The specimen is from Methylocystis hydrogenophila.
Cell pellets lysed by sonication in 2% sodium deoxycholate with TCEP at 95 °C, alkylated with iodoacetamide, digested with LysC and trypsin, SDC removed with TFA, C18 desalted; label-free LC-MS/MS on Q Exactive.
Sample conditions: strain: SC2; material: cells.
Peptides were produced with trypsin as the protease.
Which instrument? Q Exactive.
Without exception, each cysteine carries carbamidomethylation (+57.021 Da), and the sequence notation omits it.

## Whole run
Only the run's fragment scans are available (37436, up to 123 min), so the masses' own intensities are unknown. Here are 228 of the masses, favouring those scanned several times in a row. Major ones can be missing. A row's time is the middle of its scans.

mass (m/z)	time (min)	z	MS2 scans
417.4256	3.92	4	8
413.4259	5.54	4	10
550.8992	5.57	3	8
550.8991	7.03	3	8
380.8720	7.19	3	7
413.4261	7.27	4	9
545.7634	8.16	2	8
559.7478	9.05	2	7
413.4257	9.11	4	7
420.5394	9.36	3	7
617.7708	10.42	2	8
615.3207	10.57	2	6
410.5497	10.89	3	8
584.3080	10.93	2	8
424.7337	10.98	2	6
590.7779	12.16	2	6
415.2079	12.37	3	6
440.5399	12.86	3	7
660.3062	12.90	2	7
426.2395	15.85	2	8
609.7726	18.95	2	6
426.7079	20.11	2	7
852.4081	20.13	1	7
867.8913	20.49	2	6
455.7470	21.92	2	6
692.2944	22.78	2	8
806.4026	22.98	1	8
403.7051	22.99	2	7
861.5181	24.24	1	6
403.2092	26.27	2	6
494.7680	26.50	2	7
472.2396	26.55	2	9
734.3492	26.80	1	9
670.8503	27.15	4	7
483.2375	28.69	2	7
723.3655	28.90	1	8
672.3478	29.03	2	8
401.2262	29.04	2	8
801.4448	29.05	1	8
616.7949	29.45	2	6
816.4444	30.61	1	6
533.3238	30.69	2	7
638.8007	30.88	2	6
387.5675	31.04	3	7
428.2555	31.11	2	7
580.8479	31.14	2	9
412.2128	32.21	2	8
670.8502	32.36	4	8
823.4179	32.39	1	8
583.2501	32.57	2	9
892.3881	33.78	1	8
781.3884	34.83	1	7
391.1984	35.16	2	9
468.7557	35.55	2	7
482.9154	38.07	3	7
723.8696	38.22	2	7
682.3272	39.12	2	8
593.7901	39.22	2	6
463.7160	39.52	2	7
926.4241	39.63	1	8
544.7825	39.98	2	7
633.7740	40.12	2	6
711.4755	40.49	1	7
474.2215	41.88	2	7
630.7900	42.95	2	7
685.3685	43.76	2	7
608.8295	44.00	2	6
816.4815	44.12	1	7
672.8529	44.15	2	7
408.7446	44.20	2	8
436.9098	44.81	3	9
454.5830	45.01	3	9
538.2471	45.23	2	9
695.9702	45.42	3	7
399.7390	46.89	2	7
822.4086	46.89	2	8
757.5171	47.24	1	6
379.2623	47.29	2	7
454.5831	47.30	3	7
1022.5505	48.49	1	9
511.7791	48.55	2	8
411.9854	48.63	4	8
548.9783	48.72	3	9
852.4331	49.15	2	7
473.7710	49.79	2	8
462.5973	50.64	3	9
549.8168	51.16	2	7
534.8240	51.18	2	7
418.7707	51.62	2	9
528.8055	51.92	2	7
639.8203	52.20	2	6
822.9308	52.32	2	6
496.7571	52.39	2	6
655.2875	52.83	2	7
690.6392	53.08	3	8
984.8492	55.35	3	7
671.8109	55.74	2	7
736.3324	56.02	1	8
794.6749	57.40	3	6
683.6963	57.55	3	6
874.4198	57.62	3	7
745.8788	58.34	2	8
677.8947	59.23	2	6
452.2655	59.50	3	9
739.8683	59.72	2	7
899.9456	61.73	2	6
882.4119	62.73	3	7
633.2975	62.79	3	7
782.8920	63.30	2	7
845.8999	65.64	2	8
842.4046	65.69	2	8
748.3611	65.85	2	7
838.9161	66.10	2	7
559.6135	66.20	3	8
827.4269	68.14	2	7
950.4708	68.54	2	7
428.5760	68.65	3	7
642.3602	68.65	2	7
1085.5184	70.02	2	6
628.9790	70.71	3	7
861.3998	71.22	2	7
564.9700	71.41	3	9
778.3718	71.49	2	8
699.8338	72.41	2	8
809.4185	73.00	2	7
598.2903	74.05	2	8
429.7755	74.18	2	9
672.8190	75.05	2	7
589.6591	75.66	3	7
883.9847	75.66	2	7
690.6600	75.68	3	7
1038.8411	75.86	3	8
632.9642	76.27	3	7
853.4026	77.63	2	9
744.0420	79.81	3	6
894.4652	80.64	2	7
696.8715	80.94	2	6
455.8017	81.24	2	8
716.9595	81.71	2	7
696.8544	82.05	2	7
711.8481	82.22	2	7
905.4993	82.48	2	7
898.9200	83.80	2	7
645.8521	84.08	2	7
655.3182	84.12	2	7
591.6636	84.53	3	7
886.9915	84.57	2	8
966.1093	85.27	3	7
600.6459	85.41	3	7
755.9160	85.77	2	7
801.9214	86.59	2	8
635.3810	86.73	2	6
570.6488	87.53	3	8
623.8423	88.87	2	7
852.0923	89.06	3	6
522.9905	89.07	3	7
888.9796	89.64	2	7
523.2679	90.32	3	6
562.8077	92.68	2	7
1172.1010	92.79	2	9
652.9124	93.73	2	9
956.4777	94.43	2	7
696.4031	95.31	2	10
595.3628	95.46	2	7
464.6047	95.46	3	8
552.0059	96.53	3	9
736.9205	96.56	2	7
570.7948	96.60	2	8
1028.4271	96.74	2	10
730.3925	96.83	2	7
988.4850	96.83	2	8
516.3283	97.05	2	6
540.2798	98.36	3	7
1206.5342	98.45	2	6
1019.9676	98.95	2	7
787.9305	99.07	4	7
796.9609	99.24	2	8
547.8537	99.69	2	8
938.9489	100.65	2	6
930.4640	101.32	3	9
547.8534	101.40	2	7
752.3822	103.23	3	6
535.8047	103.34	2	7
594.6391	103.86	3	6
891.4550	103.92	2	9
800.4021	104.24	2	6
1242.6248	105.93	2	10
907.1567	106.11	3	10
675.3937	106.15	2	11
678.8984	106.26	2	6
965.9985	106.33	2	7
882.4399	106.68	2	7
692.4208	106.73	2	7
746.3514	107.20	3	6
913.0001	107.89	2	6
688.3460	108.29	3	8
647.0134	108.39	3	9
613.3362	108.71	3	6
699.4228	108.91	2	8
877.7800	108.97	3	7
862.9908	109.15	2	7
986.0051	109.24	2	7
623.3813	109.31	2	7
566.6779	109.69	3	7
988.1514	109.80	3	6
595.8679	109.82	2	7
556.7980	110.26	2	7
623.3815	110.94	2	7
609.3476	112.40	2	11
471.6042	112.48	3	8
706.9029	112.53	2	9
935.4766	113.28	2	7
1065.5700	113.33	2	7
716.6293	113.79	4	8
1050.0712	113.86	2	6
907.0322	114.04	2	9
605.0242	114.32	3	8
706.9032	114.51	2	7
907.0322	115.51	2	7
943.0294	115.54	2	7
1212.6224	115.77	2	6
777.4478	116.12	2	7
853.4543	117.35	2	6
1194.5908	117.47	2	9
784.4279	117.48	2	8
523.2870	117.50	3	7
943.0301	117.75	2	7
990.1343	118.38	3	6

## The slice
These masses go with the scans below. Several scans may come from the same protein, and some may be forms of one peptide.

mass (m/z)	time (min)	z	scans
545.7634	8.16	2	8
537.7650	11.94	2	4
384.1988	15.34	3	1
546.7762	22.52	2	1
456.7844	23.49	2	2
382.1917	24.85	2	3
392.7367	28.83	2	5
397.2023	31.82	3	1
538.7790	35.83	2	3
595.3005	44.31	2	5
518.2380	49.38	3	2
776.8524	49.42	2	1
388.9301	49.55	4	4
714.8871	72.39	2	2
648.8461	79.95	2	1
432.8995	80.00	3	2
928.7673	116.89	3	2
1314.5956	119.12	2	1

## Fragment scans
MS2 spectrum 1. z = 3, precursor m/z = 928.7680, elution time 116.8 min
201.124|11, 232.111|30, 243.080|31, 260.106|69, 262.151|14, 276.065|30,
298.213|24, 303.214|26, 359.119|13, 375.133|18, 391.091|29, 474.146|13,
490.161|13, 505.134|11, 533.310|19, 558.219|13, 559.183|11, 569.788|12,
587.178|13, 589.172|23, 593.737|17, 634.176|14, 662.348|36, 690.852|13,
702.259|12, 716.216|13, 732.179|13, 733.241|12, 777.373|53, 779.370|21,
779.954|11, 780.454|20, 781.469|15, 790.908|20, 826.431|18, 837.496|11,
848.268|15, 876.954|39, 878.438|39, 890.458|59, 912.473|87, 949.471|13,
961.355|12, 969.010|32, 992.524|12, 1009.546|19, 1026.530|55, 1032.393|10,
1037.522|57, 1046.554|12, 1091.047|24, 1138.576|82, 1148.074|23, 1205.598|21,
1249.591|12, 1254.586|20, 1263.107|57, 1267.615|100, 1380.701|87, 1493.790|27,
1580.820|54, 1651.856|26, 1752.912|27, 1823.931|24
Putative IDs:
#1 VCDDNEDIATASLLETFLDETEKR	0.99
Annotated peaks: [(201.124, "int(SL)"), (232.111, "a2"), (260.106, "b2"), (276.065, "int(CD)"), (303.214, "y2"), (359.119, "int(DNE)"), (375.133, "b3"), (391.091, "int(CDD)"), (474.146, "int(DDNE)"), (490.161, "b4"), (505.134, "int(CDDN)"), (533.310, "y4"), (569.788, "y9^2"), (587.178, "b5-NH3"), (662.348, "y5"), (690.852, "y11^2"), (716.216, "b6-NH3"), (733.241, "b6"), (777.373, "y6"), (790.908, "y13^2"), (826.431, "y14^2"), (848.268, "b7"), (876.954, "y15^2"), (890.458, "y7"), (912.473, "y16^2"), (961.355, "b8"), (969.010, "y17^2"), (1026.530, "y18^2"), (1032.393, "b9"), (1037.522, "y8"), (1091.047, "y19^2"), (1138.576, "y9"), (1148.074, "y20^2"), (1205.598, "y21^2"), (1249.591, "y10-H2O"), (1254.586, "y22-NH3^2"), (1263.107, "y22^2"), (1267.615, "y10"), (1380.701, "y11"), (1493.790, "y12"), (1580.820, "y13"), (1651.856, "y14"), (1752.912, "y15"), (1823.931, "y16")]

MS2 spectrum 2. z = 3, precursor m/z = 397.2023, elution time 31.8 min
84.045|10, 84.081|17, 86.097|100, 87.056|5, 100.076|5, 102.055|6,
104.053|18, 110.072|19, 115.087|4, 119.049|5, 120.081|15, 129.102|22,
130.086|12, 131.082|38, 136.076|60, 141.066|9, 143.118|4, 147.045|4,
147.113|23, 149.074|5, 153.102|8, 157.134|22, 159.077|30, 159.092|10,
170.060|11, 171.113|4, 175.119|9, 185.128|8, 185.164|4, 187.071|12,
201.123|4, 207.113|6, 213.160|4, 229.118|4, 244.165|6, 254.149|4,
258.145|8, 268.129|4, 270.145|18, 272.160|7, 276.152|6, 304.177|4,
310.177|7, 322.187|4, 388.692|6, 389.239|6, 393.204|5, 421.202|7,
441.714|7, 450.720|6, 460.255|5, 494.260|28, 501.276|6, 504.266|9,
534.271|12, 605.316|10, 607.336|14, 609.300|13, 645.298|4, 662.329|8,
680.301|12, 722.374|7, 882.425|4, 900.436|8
Putative IDs:
#1 SALDTPTDLEK	0.99
Annotated peaks: [(84.045, "immonium E-H2O"), (84.081, "immonium K-NH3"), (86.097, "immonium L/I"), (102.055, "immonium E"), (129.102, "y1-H2O"), (130.086, "y1-NH3"), (131.082, "a2"), (141.066, "b2-H2O"), (147.113, "y1"), (159.077, "b2"), (244.165, "a3"), (254.149, "b3-H2O"), (258.145, "y2-H2O"), (272.160, "b3"), (276.152, "y2"), (389.239, "y3"), (393.204, "y7-H2O^2"), (450.720, "y8-H2O^2"), (504.266, "y4"), (605.316, "y5"), (900.436, "y8-H2O")]

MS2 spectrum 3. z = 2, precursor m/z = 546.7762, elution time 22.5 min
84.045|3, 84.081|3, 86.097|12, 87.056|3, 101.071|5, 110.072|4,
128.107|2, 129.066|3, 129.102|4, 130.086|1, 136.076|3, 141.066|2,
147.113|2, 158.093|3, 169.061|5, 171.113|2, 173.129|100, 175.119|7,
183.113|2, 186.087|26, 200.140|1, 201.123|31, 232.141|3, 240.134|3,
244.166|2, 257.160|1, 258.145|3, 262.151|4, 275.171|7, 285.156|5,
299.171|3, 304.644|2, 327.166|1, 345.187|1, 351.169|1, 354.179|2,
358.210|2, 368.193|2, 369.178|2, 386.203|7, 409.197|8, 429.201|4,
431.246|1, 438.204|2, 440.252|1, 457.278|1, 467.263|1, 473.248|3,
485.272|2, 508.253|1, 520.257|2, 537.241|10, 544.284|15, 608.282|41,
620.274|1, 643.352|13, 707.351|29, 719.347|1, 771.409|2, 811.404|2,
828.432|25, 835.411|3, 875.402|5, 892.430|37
Putative IDs:
#1 SIGQVAQM(ox)SR	0.99
Annotated peaks: [(84.045, "immonium Q-NH3"), (86.097, "immonium L/I"), (101.071, "immonium Q"), (158.093, "y1-NH3"), (171.113, "int(IG)"), (173.129, "a2"), (175.119, "y1"), (183.113, "b2-H2O"), (186.087, "int(GQ)"), (201.123, "b2"), (240.134, "b3-H2O"), (258.145, "b3"), (262.151, "y2"), (285.156, "int(GQV)"), (299.171, "int(IGQ)"), (304.644, "y5^2"), (345.187, "y3-CH4SO"), (354.179, "y6^2"), (358.210, "a4"), (368.193, "b4-H2O"), (369.178, "b4-NH3"), (386.203, "b4"), (438.204, "y8-NH3^2"), (457.278, "a5"), (467.263, "b5-H2O"), (473.248, "y4-CH4SO"), (485.272, "b5"), (537.241, "y4"), (544.284, "y5-CH4SO"), (608.282, "y5"), (643.352, "y6-CH4SO"), (707.351, "y6"), (771.409, "y7-CH4SO"), (828.432, "y8-CH4SO"), (835.411, "y7"), (875.402, "y8-NH3"), (892.430, "y8")]

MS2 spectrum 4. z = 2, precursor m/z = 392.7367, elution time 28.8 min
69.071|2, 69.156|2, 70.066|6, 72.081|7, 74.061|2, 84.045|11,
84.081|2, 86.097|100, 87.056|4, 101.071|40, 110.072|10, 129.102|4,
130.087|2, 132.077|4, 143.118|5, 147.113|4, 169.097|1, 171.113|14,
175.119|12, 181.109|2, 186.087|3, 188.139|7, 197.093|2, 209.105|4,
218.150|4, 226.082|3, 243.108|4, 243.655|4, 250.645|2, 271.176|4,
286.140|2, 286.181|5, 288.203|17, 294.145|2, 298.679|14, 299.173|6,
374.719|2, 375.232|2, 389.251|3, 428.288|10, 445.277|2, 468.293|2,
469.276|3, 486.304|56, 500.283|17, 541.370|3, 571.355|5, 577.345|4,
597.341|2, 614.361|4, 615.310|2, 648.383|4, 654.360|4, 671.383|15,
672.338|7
Putative IDs:
#1 LGQPTLR	0.99
Annotated peaks: [(70.066, "immonium P"), (74.061, "immonium T"), (84.045, "immonium Q-NH3"), (86.097, "immonium L/I"), (101.071, "immonium Q"), (143.118, "a2"), (171.113, "b2"), (175.119, "y1"), (186.087, "int(GQ)"), (243.655, "y4^2"), (271.176, "a3"), (288.203, "y2"), (298.679, "y5-H2O^2"), (299.173, "b3"), (389.251, "y3"), (468.293, "y4-H2O"), (469.276, "y4-NH3"), (486.304, "y4"), (597.341, "y5-NH3"), (614.361, "y5"), (654.360, "y6-NH3"), (671.383, "y6")]

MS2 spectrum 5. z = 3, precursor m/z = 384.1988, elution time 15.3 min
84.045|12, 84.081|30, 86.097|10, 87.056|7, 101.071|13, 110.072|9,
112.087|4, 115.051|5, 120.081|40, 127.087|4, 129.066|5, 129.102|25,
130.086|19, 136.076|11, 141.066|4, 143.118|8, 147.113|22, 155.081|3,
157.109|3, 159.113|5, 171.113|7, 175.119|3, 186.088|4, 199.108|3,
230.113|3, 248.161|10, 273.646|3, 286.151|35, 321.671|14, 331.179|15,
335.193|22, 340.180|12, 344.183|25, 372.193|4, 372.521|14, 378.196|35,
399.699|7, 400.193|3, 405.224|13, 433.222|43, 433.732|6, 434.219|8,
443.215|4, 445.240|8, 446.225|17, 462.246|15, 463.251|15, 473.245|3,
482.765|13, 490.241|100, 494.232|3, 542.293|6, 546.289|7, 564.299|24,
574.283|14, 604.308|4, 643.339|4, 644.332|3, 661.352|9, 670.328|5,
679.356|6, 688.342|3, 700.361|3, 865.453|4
Putative IDs:
#1 REFGPTQSTK	0.99
Annotated peaks: [(84.045, "immonium E-H2O"), (84.081, "immonium K-NH3"), (101.071, "immonium Q"), (112.087, "immonium R-NH3"), (120.081, "immonium F"), (127.087, "int(GP-CO)"), (129.102, "y1-H2O"), (130.086, "y1-NH3"), (147.113, "y1"), (155.081, "int(GP)"), (171.113, "int(PT-CO)"), (199.108, "int(PT)"), (230.113, "int(TQ)"), (248.161, "y2"), (273.646, "y5-H2O^2"), (286.151, "b2"), (331.179, "y6^2"), (335.193, "y3"), (378.196, "p-H2O^3"), (399.699, "b7-H2O^2"), (400.193, "b7-NH3^2"), (405.224, "a3"), (433.222, "b3"), (443.215, "b8-H2O^2"), (445.240, "y4-H2O"), (446.225, "y4-NH3"), (462.246, "a4"), (463.251, "y4"), (490.241, "b4"), (494.232, "b9-NH3^2"), (546.289, "y5-H2O"), (564.299, "y5"), (643.339, "y6-H2O"), (661.352, "y6"), (670.328, "b6-H2O"), (688.342, "b6"), (700.361, "y7-H2O")]

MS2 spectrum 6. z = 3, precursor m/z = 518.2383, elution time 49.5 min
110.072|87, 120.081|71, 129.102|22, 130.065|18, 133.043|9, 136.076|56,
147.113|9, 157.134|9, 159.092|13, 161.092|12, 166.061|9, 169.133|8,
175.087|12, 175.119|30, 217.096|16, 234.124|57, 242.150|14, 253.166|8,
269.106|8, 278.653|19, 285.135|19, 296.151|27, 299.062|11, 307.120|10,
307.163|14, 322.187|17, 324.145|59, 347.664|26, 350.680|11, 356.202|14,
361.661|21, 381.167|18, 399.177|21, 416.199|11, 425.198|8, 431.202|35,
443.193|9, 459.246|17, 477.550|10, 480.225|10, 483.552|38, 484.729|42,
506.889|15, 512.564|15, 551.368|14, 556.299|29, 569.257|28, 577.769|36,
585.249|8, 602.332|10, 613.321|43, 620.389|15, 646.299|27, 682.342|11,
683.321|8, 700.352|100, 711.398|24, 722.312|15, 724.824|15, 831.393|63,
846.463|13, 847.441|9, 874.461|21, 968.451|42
Putative IDs:
#1 NFHWHMSGPHFR	0.99
Annotated peaks: [(110.072, "immonium H"), (120.081, "immonium F"), (159.092, "immonium W"), (175.119, "y1"), (234.124, "a2"), (269.106, "int(HM)"), (278.653, "y4^2"), (285.135, "int(FH)"), (296.151, "int(HW-CO)"), (307.163, "y5^2"), (322.187, "y2"), (324.145, "int(HW)"), (350.680, "y6^2"), (361.661, "b5^2"), (381.167, "b3-H2O"), (399.177, "b3"), (416.199, "y7^2"), (431.202, "y10^3"), (459.246, "y3"), (480.225, "y11^3"), (484.729, "y8^2"), (512.564, "p-NH3^3"), (556.299, "y4"), (569.257, "y9-NH3^2"), (577.769, "y9^2"), (613.321, "y5"), (646.299, "y10^2"), (682.342, "y6-H2O"), (683.321, "y6-NH3"), (700.352, "y6"), (722.312, "b5"), (831.393, "y7"), (968.451, "y8")]

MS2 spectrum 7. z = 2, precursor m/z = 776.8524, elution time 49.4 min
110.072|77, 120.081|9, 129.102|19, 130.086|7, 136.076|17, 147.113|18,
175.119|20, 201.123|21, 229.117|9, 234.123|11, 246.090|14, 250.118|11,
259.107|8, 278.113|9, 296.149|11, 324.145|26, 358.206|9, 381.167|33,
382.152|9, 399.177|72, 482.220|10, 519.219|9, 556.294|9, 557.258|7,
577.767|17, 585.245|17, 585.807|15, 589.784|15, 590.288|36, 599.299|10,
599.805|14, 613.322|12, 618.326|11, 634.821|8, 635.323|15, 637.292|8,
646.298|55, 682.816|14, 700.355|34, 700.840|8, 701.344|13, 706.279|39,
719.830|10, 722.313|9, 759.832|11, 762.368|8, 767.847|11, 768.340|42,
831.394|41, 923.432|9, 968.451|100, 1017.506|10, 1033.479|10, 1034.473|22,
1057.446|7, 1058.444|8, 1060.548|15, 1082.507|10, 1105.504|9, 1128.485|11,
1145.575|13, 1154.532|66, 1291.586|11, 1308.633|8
Same neutral mass as scan 6, at another charge and at about the same time. Shared peaks include that scan's y1, y4, y5, y6, y7, y8, y9^2 and y10^2.
Putative IDs:
#1 NFHWHMSGPHFR	0.99
Annotated peaks: [(110.072, "immonium H"), (120.081, "immonium F"), (175.119, "y1"), (234.123, "a2"), (296.149, "int(HW-CO)"), (324.145, "int(HW)"), (381.167, "b3-H2O"), (382.152, "b3-NH3"), (399.177, "b3"), (556.294, "y4"), (557.258, "a4"), (577.767, "y9^2"), (585.245, "b4"), (613.322, "y5"), (637.292, "y10-H2O^2"), (646.298, "y10^2"), (700.355, "y6"), (719.830, "y11^2"), (722.313, "b5"), (767.847, "p-H2O^2"), (768.340, "p-NH3^2"), (831.394, "y7"), (968.451, "y8"), (1154.532, "y9"), (1291.586, "y10")]

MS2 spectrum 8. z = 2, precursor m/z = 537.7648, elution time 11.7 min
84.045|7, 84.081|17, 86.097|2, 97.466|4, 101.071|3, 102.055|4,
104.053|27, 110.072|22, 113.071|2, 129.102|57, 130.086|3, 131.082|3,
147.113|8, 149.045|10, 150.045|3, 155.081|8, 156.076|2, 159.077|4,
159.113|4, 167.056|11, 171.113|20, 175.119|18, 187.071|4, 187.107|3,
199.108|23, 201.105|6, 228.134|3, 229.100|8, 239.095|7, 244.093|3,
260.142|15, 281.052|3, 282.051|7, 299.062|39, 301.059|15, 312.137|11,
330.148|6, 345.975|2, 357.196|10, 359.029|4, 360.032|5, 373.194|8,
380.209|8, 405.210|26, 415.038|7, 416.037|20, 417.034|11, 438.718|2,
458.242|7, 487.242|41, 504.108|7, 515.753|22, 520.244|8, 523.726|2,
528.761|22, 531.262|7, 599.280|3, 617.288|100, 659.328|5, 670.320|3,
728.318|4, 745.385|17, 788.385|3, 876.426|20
Putative IDs:
#1 TPMKPDTER	0.99
Annotated peaks: [(84.045, "immonium E-H2O"), (84.081, "immonium K-NH3"), (102.055, "immonium E"), (104.053, "immonium M"), (171.113, "a2"), (175.119, "y1"), (199.108, "b2"), (201.105, "int(PM-CO)"), (229.100, "int(PM)"), (260.142, "int(MK)"), (312.137, "b3-H2O"), (330.148, "b3"), (357.196, "int(PMK)"), (373.194, "y6^2"), (405.210, "y3"), (438.718, "y7^2"), (458.242, "b4"), (487.242, "y8^2"), (528.761, "p-H2O^2"), (599.280, "y5-H2O"), (617.288, "y5"), (670.320, "b6"), (745.385, "y6"), (876.426, "y7")]

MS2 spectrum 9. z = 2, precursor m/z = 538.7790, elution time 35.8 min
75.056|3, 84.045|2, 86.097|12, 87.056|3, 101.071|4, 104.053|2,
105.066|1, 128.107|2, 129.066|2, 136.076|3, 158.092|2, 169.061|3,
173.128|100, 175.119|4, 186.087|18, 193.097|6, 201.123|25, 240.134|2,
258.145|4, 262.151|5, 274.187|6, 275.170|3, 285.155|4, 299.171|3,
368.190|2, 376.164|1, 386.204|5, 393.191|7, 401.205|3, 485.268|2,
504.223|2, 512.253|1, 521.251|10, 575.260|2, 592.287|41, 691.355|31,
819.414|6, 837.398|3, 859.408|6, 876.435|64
Relative to scan 3, this peptide measures about 15.99 Da lighter. Recurring here: that scan's b2, b3, b4, b5, y1 and y2. Shifted by that mass: that scan's y4 to 521.251, y5 to 592.287, y6 to 691.355, y7 to 819.414, y8 to 876.435.
Putative IDs:
#1 SIGQVAQMSR	0.99
Annotated peaks: [(84.045, "immonium Q-NH3"), (86.097, "immonium L/I"), (101.071, "immonium Q"), (104.053, "immonium M"), (158.092, "y1-NH3"), (173.128, "a2"), (175.119, "y1"), (186.087, "int(GQ)"), (201.123, "b2"), (240.134, "b3-H2O"), (258.145, "b3"), (262.151, "y2"), (285.155, "int(GQV)"), (299.171, "int(IGQ)"), (368.190, "b4-H2O"), (376.164, "y3-NH3"), (386.204, "b4"), (393.191, "y3"), (401.205, "y7-H2O^2"), (485.268, "b5"), (504.223, "y4-NH3"), (521.251, "y4"), (575.260, "y5-NH3"), (592.287, "y5"), (691.355, "y6"), (819.414, "y7"), (859.408, "y8-NH3"), (876.435, "y8")]

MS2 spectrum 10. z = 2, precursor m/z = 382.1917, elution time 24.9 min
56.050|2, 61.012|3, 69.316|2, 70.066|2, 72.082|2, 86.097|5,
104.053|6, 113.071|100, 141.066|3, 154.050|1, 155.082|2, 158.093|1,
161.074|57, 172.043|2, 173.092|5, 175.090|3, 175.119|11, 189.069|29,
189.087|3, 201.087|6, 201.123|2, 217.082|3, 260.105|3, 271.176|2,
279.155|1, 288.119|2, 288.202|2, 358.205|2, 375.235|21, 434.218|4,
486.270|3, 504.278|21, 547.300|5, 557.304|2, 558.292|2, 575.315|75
Putative IDs:
#1 GMAESLR	0.99
Annotated peaks: [(86.097, "immonium L/I"), (104.053, "immonium M"), (158.093, "y1-NH3"), (161.074, "a2"), (173.092, "int(AE-CO)"), (175.119, "y1"), (189.069, "b2"), (189.087, "int(ES-CO)"), (201.087, "int(AE)"), (201.123, "int(SL)"), (217.082, "int(ES)"), (260.105, "b3"), (271.176, "y2-NH3"), (279.155, "y5-H2O^2"), (288.119, "int(AES)"), (288.202, "y2"), (358.205, "y3-NH3"), (375.235, "y3"), (486.270, "y4-H2O"), (504.278, "y4"), (557.304, "y5-H2O"), (558.292, "y5-NH3"), (575.315, "y5")]

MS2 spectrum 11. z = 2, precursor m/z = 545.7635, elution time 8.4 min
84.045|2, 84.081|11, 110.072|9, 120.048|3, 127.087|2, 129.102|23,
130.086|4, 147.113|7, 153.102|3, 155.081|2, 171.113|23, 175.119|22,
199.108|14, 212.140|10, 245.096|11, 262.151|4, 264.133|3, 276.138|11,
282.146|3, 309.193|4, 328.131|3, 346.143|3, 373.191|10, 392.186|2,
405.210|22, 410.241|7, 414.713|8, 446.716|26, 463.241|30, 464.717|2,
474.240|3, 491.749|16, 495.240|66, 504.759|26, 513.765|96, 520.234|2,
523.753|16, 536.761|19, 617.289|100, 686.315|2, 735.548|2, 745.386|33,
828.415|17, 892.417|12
Against scan 8, the neutral mass is about 16.00 Da heavier. Shared peaks include scan 8's b2, y1, y3, y5, y6 and y6^2. Moved by the same mass, divided by the ion's charge: scan 8's b3 to 346.143, b4 to 474.240, b6 to 686.315, y7 to 892.417, y7^2 to 446.716.
Putative IDs:
#1 TPM(ox)KPDTER	0.99
Annotated peaks: [(84.045, "immonium E-H2O"), (84.081, "immonium K-NH3"), (171.113, "a2"), (175.119, "y1"), (199.108, "b2"), (245.096, "int(PM(ox))"), (276.138, "int(M(ox)K)"), (282.146, "b3-CH4SO"), (328.131, "b3-H2O"), (346.143, "b3"), (373.191, "y6^2"), (405.210, "y3"), (410.241, "b4-CH4SO"), (414.713, "y7-CH4SO^2"), (446.716, "y7^2"), (463.241, "y8-CH4SO^2"), (474.240, "b4"), (495.240, "y8^2"), (513.765, "p-CH4SO^2"), (520.234, "y4"), (536.761, "p-H2O^2"), (617.289, "y5"), (686.315, "b6"), (745.386, "y6"), (892.417, "y7")]

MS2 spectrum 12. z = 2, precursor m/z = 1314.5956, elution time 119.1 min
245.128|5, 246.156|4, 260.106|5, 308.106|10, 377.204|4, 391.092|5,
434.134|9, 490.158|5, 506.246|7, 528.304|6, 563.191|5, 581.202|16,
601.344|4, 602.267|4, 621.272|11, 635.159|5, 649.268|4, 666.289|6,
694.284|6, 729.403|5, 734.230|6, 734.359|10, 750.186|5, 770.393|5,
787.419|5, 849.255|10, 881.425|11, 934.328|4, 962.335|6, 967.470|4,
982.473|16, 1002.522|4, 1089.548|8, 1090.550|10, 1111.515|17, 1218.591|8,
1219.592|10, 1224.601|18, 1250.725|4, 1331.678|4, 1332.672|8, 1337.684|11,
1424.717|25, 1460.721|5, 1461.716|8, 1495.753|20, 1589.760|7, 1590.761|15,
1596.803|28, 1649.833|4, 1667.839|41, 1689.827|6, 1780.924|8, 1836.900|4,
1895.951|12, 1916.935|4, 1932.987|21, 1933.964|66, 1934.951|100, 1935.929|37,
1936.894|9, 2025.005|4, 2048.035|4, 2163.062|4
Compared with scan 1, the neutral mass is about 156.11 Da lighter. Shared peaks include scan 1's b2 and b4. Moved by the same mass: scan 1's y4 to 377.204 (y3 here), y5 to 506.246 (y4 here), y6 to 621.272 (y5 here), y7 to 734.359 (y6 here), y8 to 881.425 (y7 here).
Putative IDs:
#1 VCDDNEDIATASLLETFLDETEK	0.99
Annotated peaks: [(260.106, "b2"), (377.204, "y3"), (391.092, "int(CDD)"), (490.158, "b4"), (506.246, "y4"), (621.272, "y5"), (734.359, "y6"), (881.425, "y7"), (982.473, "y8"), (1111.515, "y9"), (1224.601, "y10"), (1337.684, "y11"), (1424.717, "y12"), (1495.753, "y13"), (1596.803, "y14"), (1649.833, "y15-H2O"), (1667.839, "y15"), (1780.924, "y16"), (1895.951, "y17"), (2025.005, "y18")]

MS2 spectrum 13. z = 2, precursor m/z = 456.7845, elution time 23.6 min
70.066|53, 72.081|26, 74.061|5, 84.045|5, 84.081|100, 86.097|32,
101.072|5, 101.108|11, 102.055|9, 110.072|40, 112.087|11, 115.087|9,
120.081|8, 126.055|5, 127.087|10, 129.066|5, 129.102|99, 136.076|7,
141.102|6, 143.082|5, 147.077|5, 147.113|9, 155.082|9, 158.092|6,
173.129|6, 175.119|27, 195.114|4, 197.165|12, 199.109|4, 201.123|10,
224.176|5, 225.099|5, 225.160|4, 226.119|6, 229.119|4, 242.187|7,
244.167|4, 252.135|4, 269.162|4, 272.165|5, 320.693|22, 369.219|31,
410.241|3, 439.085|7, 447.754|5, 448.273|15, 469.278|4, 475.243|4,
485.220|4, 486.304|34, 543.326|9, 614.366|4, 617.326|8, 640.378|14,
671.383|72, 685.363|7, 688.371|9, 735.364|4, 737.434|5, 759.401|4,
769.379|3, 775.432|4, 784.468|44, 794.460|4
Relative to scan 4, the neutral mass is about 128.10 Da heavier. Recurring here: that scan's y1, y4, y5 and y6.
Putative IDs:
#1 KLGQPTLR	0.99
Annotated peaks: [(70.066, "immonium P"), (74.061, "immonium T"), (84.045, "immonium Q-NH3"), (84.081, "immonium K-NH3"), (86.097, "immonium L/I"), (101.072, "immonium Q"), (101.108, "a1"), (112.087, "immonium R-NH3"), (158.092, "y1-NH3"), (175.119, "y1"), (224.176, "b2-H2O"), (225.160, "b2-NH3"), (242.187, "b2"), (410.241, "b4-NH3"), (448.273, "p-NH3^2"), (469.278, "y4-NH3"), (486.304, "y4"), (614.366, "y5"), (671.383, "y6"), (784.468, "y7")]

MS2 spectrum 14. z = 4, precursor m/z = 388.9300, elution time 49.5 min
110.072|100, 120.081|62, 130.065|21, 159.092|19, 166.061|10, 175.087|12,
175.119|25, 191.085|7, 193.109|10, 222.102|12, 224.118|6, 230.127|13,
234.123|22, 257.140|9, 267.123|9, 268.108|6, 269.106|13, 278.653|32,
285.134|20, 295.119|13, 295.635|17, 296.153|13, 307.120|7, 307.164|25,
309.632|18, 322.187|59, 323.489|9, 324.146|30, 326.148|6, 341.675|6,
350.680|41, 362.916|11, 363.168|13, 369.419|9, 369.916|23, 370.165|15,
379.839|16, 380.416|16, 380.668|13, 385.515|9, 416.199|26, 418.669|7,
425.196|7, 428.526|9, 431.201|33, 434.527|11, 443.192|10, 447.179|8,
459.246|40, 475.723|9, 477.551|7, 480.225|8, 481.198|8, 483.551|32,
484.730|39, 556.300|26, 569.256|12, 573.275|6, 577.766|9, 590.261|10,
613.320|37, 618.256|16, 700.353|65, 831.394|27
The same neutral mass as scan 7, at another charge and at about the same time. Recurring here: that scan's y1, y4, y5, y6, y7 and y9^2.
Putative IDs:
#1 NFHWHMSGPHFR	0.99
Annotated peaks: [(110.072, "immonium H"), (120.081, "immonium F"), (159.092, "immonium W"), (175.119, "y1"), (191.085, "b3-H2O^2"), (230.127, "y3^2"), (234.123, "y6^3"), (257.140, "int(FH-CO)"), (269.106, "int(HM)"), (278.653, "y4^2"), (285.134, "int(FH)"), (296.153, "int(HW-CO)"), (307.164, "y5^2"), (322.187, "y2"), (323.489, "y8^3"), (324.146, "int(HW)"), (341.675, "y6-H2O^2"), (350.680, "y6^2"), (385.515, "y9^3"), (416.199, "y7^2"), (418.669, "b6-NH3^2"), (431.201, "y10^3"), (459.246, "y3"), (475.723, "y8-H2O^2"), (480.225, "y11^3"), (484.730, "y8^2"), (556.300, "y4"), (569.256, "y9-NH3^2"), (577.766, "y9^2"), (613.320, "y5"), (700.353, "y6"), (831.394, "y7")]

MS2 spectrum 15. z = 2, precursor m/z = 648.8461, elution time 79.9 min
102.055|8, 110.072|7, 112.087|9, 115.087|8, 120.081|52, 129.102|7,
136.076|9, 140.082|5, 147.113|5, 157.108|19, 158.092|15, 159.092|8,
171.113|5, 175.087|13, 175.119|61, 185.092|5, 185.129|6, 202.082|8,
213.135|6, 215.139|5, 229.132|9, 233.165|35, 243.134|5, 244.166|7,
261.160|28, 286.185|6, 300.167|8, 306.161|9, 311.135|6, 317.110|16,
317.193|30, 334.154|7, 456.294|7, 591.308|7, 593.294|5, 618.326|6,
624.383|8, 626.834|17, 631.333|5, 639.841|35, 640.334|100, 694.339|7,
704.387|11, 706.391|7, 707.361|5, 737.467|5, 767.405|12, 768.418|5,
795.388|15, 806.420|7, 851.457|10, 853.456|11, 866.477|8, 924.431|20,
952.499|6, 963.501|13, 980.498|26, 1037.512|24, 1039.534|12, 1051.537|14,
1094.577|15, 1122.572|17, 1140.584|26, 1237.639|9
Putative IDs:
#1 RTWFLFEAAR	0.99
Annotated peaks: [(102.055, "immonium E"), (112.087, "immonium R-NH3"), (120.081, "immonium F"), (157.108, "y1-H2O"), (158.092, "y1-NH3"), (159.092, "immonium W"), (175.119, "y1"), (229.132, "y2-NH3"), (300.167, "y3-NH3"), (306.161, "int(WF-CO)"), (317.193, "y3"), (334.154, "int(WF)"), (591.308, "b4"), (639.841, "p-H2O^2"), (640.334, "p-NH3^2"), (704.387, "b5"), (706.391, "y6"), (851.457, "b6"), (853.456, "y7"), (952.499, "a7"), (980.498, "b7"), (1039.534, "y8"), (1051.537, "b8"), (1094.577, "a9"), (1122.572, "b9"), (1140.584, "y9")]
Probably co-isolated: LFIETFEAEAK (2+, m/z 649.34): y1 147.113, b2 261.160, y6 694.339, y7 795.388, y8 924.431, y9 1037.512

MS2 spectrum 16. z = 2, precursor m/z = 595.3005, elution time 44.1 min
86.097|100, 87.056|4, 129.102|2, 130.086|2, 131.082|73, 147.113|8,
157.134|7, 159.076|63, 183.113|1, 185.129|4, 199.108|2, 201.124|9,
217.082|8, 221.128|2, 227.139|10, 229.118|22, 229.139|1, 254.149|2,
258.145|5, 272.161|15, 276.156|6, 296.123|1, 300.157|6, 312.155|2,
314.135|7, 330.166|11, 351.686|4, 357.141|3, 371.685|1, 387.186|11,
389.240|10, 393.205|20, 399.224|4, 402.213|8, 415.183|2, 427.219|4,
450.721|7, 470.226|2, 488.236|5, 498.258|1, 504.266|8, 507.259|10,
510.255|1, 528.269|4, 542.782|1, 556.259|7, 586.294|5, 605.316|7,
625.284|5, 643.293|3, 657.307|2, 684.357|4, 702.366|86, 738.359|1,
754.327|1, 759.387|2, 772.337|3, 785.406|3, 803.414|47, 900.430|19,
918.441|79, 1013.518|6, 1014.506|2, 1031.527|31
Same neutral mass as scan 2, in a different charge state, but 12 min later. Recurring here: that scan's b2, b3, y1, y2, y3, y4 and y5.
Putative IDs:
#1 SALDTPTDLEK	0.99
Annotated peaks: [(86.097, "immonium L/I"), (129.102, "y1-H2O"), (130.086, "y1-NH3"), (131.082, "a2"), (147.113, "y1"), (157.134, "int(AL-CO)"), (159.076, "b2"), (185.129, "int(AL)"), (199.108, "int(TP)"), (201.124, "int(LD-CO)"), (217.082, "int(DT)"), (229.118, "int(LD)"), (254.149, "b3-H2O"), (258.145, "y2-H2O"), (272.161, "b3"), (276.156, "y2"), (296.123, "int(DTP-H2O)"), (300.157, "int(ALD)"), (312.155, "int(LDT-H2O)"), (314.135, "int(DTP)"), (330.166, "int(LDT)"), (351.686, "y6^2"), (387.186, "b4"), (389.240, "y3"), (393.205, "y7-H2O^2"), (402.213, "y7^2"), (415.183, "int(DTPT)"), (427.219, "int(LDTP)"), (450.721, "y8-H2O^2"), (470.226, "b5-H2O"), (488.236, "b5"), (504.266, "y4"), (507.259, "y9-H2O^2"), (542.782, "y10-H2O^2"), (556.259, "int(PTDLE)"), (586.294, "p-H2O^2"), (605.316, "y5"), (684.357, "y6-H2O"), (702.366, "y6"), (785.406, "y7-H2O"), (803.414, "y7"), (900.430, "y8-H2O"), (918.441, "y8"), (1013.518, "y9-H2O"), (1014.506, "y9-NH3"), (1031.527, "y9")]

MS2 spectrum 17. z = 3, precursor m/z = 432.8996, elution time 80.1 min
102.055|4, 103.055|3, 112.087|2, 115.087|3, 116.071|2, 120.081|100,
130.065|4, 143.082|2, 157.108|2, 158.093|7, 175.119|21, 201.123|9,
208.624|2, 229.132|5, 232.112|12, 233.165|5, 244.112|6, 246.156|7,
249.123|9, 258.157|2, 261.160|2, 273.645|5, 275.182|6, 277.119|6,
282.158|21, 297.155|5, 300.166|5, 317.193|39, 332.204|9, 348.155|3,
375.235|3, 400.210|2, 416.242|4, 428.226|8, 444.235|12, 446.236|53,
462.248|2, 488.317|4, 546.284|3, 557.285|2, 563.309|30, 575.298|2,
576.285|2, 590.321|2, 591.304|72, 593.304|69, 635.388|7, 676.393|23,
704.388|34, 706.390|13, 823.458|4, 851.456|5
Same neutral mass as scan 15, at another charge and at about the same time. The peaks in common include that scan's b4, b5, b6, y1, y3 and y6.
Putative IDs:
#1 RTWFLFEAAR	0.99
Annotated peaks: [(102.055, "immonium E"), (112.087, "immonium R-NH3"), (115.087, "int(AA-CO)"), (120.081, "immonium F"), (143.082, "int(AA)"), (157.108, "y1-H2O"), (158.093, "y1-NH3"), (175.119, "y1"), (229.132, "y2-NH3"), (233.165, "int(FL-CO)"), (246.156, "y2"), (249.123, "int(FE-CO)"), (258.157, "b2"), (261.160, "int(FL)"), (277.119, "int(FE)"), (297.155, "y5^2"), (300.166, "y3-NH3"), (317.193, "y3"), (348.155, "int(FEA)"), (416.242, "a3"), (428.226, "y4-H2O"), (444.235, "b3"), (446.236, "y4"), (563.309, "a4"), (575.298, "y5-H2O"), (591.304, "b4"), (593.304, "y5"), (676.393, "a5"), (704.388, "b5"), (706.390, "y6"), (823.458, "a6"), (851.456, "b6")]

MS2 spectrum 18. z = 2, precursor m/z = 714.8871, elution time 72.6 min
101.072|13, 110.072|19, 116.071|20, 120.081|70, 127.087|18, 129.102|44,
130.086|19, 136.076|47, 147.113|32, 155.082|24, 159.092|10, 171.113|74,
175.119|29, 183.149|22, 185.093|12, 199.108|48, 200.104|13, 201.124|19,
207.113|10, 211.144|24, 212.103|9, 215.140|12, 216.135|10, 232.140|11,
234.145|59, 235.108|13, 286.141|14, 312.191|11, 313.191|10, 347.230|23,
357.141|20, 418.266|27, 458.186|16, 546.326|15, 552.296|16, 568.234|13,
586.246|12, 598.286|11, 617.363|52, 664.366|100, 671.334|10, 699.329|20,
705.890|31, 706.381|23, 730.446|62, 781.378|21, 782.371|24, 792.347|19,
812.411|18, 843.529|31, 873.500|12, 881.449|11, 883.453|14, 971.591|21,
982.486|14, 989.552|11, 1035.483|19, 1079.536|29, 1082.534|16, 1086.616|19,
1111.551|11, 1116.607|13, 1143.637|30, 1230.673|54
Putative IDs: unassigned

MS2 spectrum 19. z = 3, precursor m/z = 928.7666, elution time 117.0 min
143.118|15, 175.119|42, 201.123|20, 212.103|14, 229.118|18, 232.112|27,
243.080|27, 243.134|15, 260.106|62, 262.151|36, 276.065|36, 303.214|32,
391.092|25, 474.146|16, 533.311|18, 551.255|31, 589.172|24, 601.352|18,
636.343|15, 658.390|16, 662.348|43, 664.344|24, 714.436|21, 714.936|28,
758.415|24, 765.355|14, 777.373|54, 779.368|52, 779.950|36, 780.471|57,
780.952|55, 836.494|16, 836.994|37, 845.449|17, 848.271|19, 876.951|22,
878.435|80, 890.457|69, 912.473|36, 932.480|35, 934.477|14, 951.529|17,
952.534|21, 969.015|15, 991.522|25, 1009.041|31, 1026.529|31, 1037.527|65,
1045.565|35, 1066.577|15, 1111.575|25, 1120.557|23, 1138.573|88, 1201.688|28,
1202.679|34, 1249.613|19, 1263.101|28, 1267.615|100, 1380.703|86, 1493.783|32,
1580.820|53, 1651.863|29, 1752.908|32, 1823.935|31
Same precursor as scan 1 and at about the same time. The peaks in common include scan 1's y14, y15, y15^2, y16, y16^2, y17^2, y18^2 and y22^2.
Putative IDs:
#1 VCDDNEDIATASLLETFLDETEKR	0.99
Annotated peaks: [(175.119, "y1"), (201.123, "int(SL)"), (229.118, "int(DI)"), (232.112, "a2"), (243.134, "int(LE)"), (260.106, "b2"), (276.065, "int(CD)"), (303.214, "y2"), (391.092, "int(CDD)"), (474.146, "int(DDNE)"), (662.348, "y5"), (777.373, "y6"), (848.271, "b7"), (876.951, "y15^2"), (890.457, "y7"), (912.473, "y16^2"), (969.015, "y17^2"), (1026.529, "y18^2"), (1037.527, "y8"), (1120.557, "y9-H2O"), (1138.573, "y9"), (1249.613, "y10-H2O"), (1263.101, "y22^2"), (1267.615, "y10"), (1380.703, "y11"), (1493.783, "y12"), (1580.820, "y13"), (1651.863, "y14"), (1752.908, "y15"), (1823.935, "y16")]

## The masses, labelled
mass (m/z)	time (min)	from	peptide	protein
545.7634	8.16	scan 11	TPM(ox)KPDTER	DNA starvation/stationary phase protection protein (A0A3G8M9G5)
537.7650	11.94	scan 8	TPMKPDTER	DNA starvation/stationary phase protection protein (A0A3G8M9G5)
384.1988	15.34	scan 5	REFGPTQSTK	3',5'-cyclic-nucleotide phosphodiesterase (A0A3G8M592)
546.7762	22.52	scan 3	SIGQVAQM(ox)SR	DNA starvation/stationary phase protection protein (A0A3G8M9G5)
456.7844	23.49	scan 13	KLGQPTLR	DNA starvation/stationary phase protection protein (A0A3G8M9G5)
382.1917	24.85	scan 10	GMAESLR	DNA starvation/stationary phase protection protein (A0A3G8M9G5)
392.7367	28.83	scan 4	LGQPTLR	DNA starvation/stationary phase protection protein (A0A3G8M9G5)
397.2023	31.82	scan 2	SALDTPTDLEK	DNA starvation/stationary phase protection protein (A0A3G8M9G5)
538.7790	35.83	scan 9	SIGQVAQMSR	DNA starvation/stationary phase protection protein (A0A3G8M9G5)
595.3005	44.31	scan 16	SALDTPTDLEK	DNA starvation/stationary phase protection protein (A0A3G8M9G5)
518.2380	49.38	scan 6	NFHWHMSGPHFR	DNA starvation/stationary phase protection protein (A0A3G8M9G5)
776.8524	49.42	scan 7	NFHWHMSGPHFR	DNA starvation/stationary phase protection protein (A0A3G8M9G5)
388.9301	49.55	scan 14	NFHWHMSGPHFR	DNA starvation/stationary phase protection protein (A0A3G8M9G5)
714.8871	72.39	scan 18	no label	-
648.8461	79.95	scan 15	RTWFLFEAAR	DNA starvation/stationary phase protection protein (A0A3G8M9G5)
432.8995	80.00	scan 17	RTWFLFEAAR	DNA starvation/stationary phase protection protein (A0A3G8M9G5)
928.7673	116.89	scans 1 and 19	VCDDNEDIATASLLETFLDETEKR	DNA starvation/stationary phase protection protein (A0A3G8M9G5)
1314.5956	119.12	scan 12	VCDDNEDIATASLLETFLDETEK	DNA starvation/stationary phase protection protein (A0A3G8M9G5)

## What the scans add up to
- Scans 1, 2, 3, 4, 6, 7, 8, 9, 10, 11, 12, 13, 14, 15, 16, 17 and 19: 10 peptides of DNA starvation/stationary phase protection protein (EHO51_14725, A0A3G8M9G5, Methylocystis rosea). These scans cover residues 6-25, 51-62, 88-105, 129-135 and 140-172 of its 179 residues.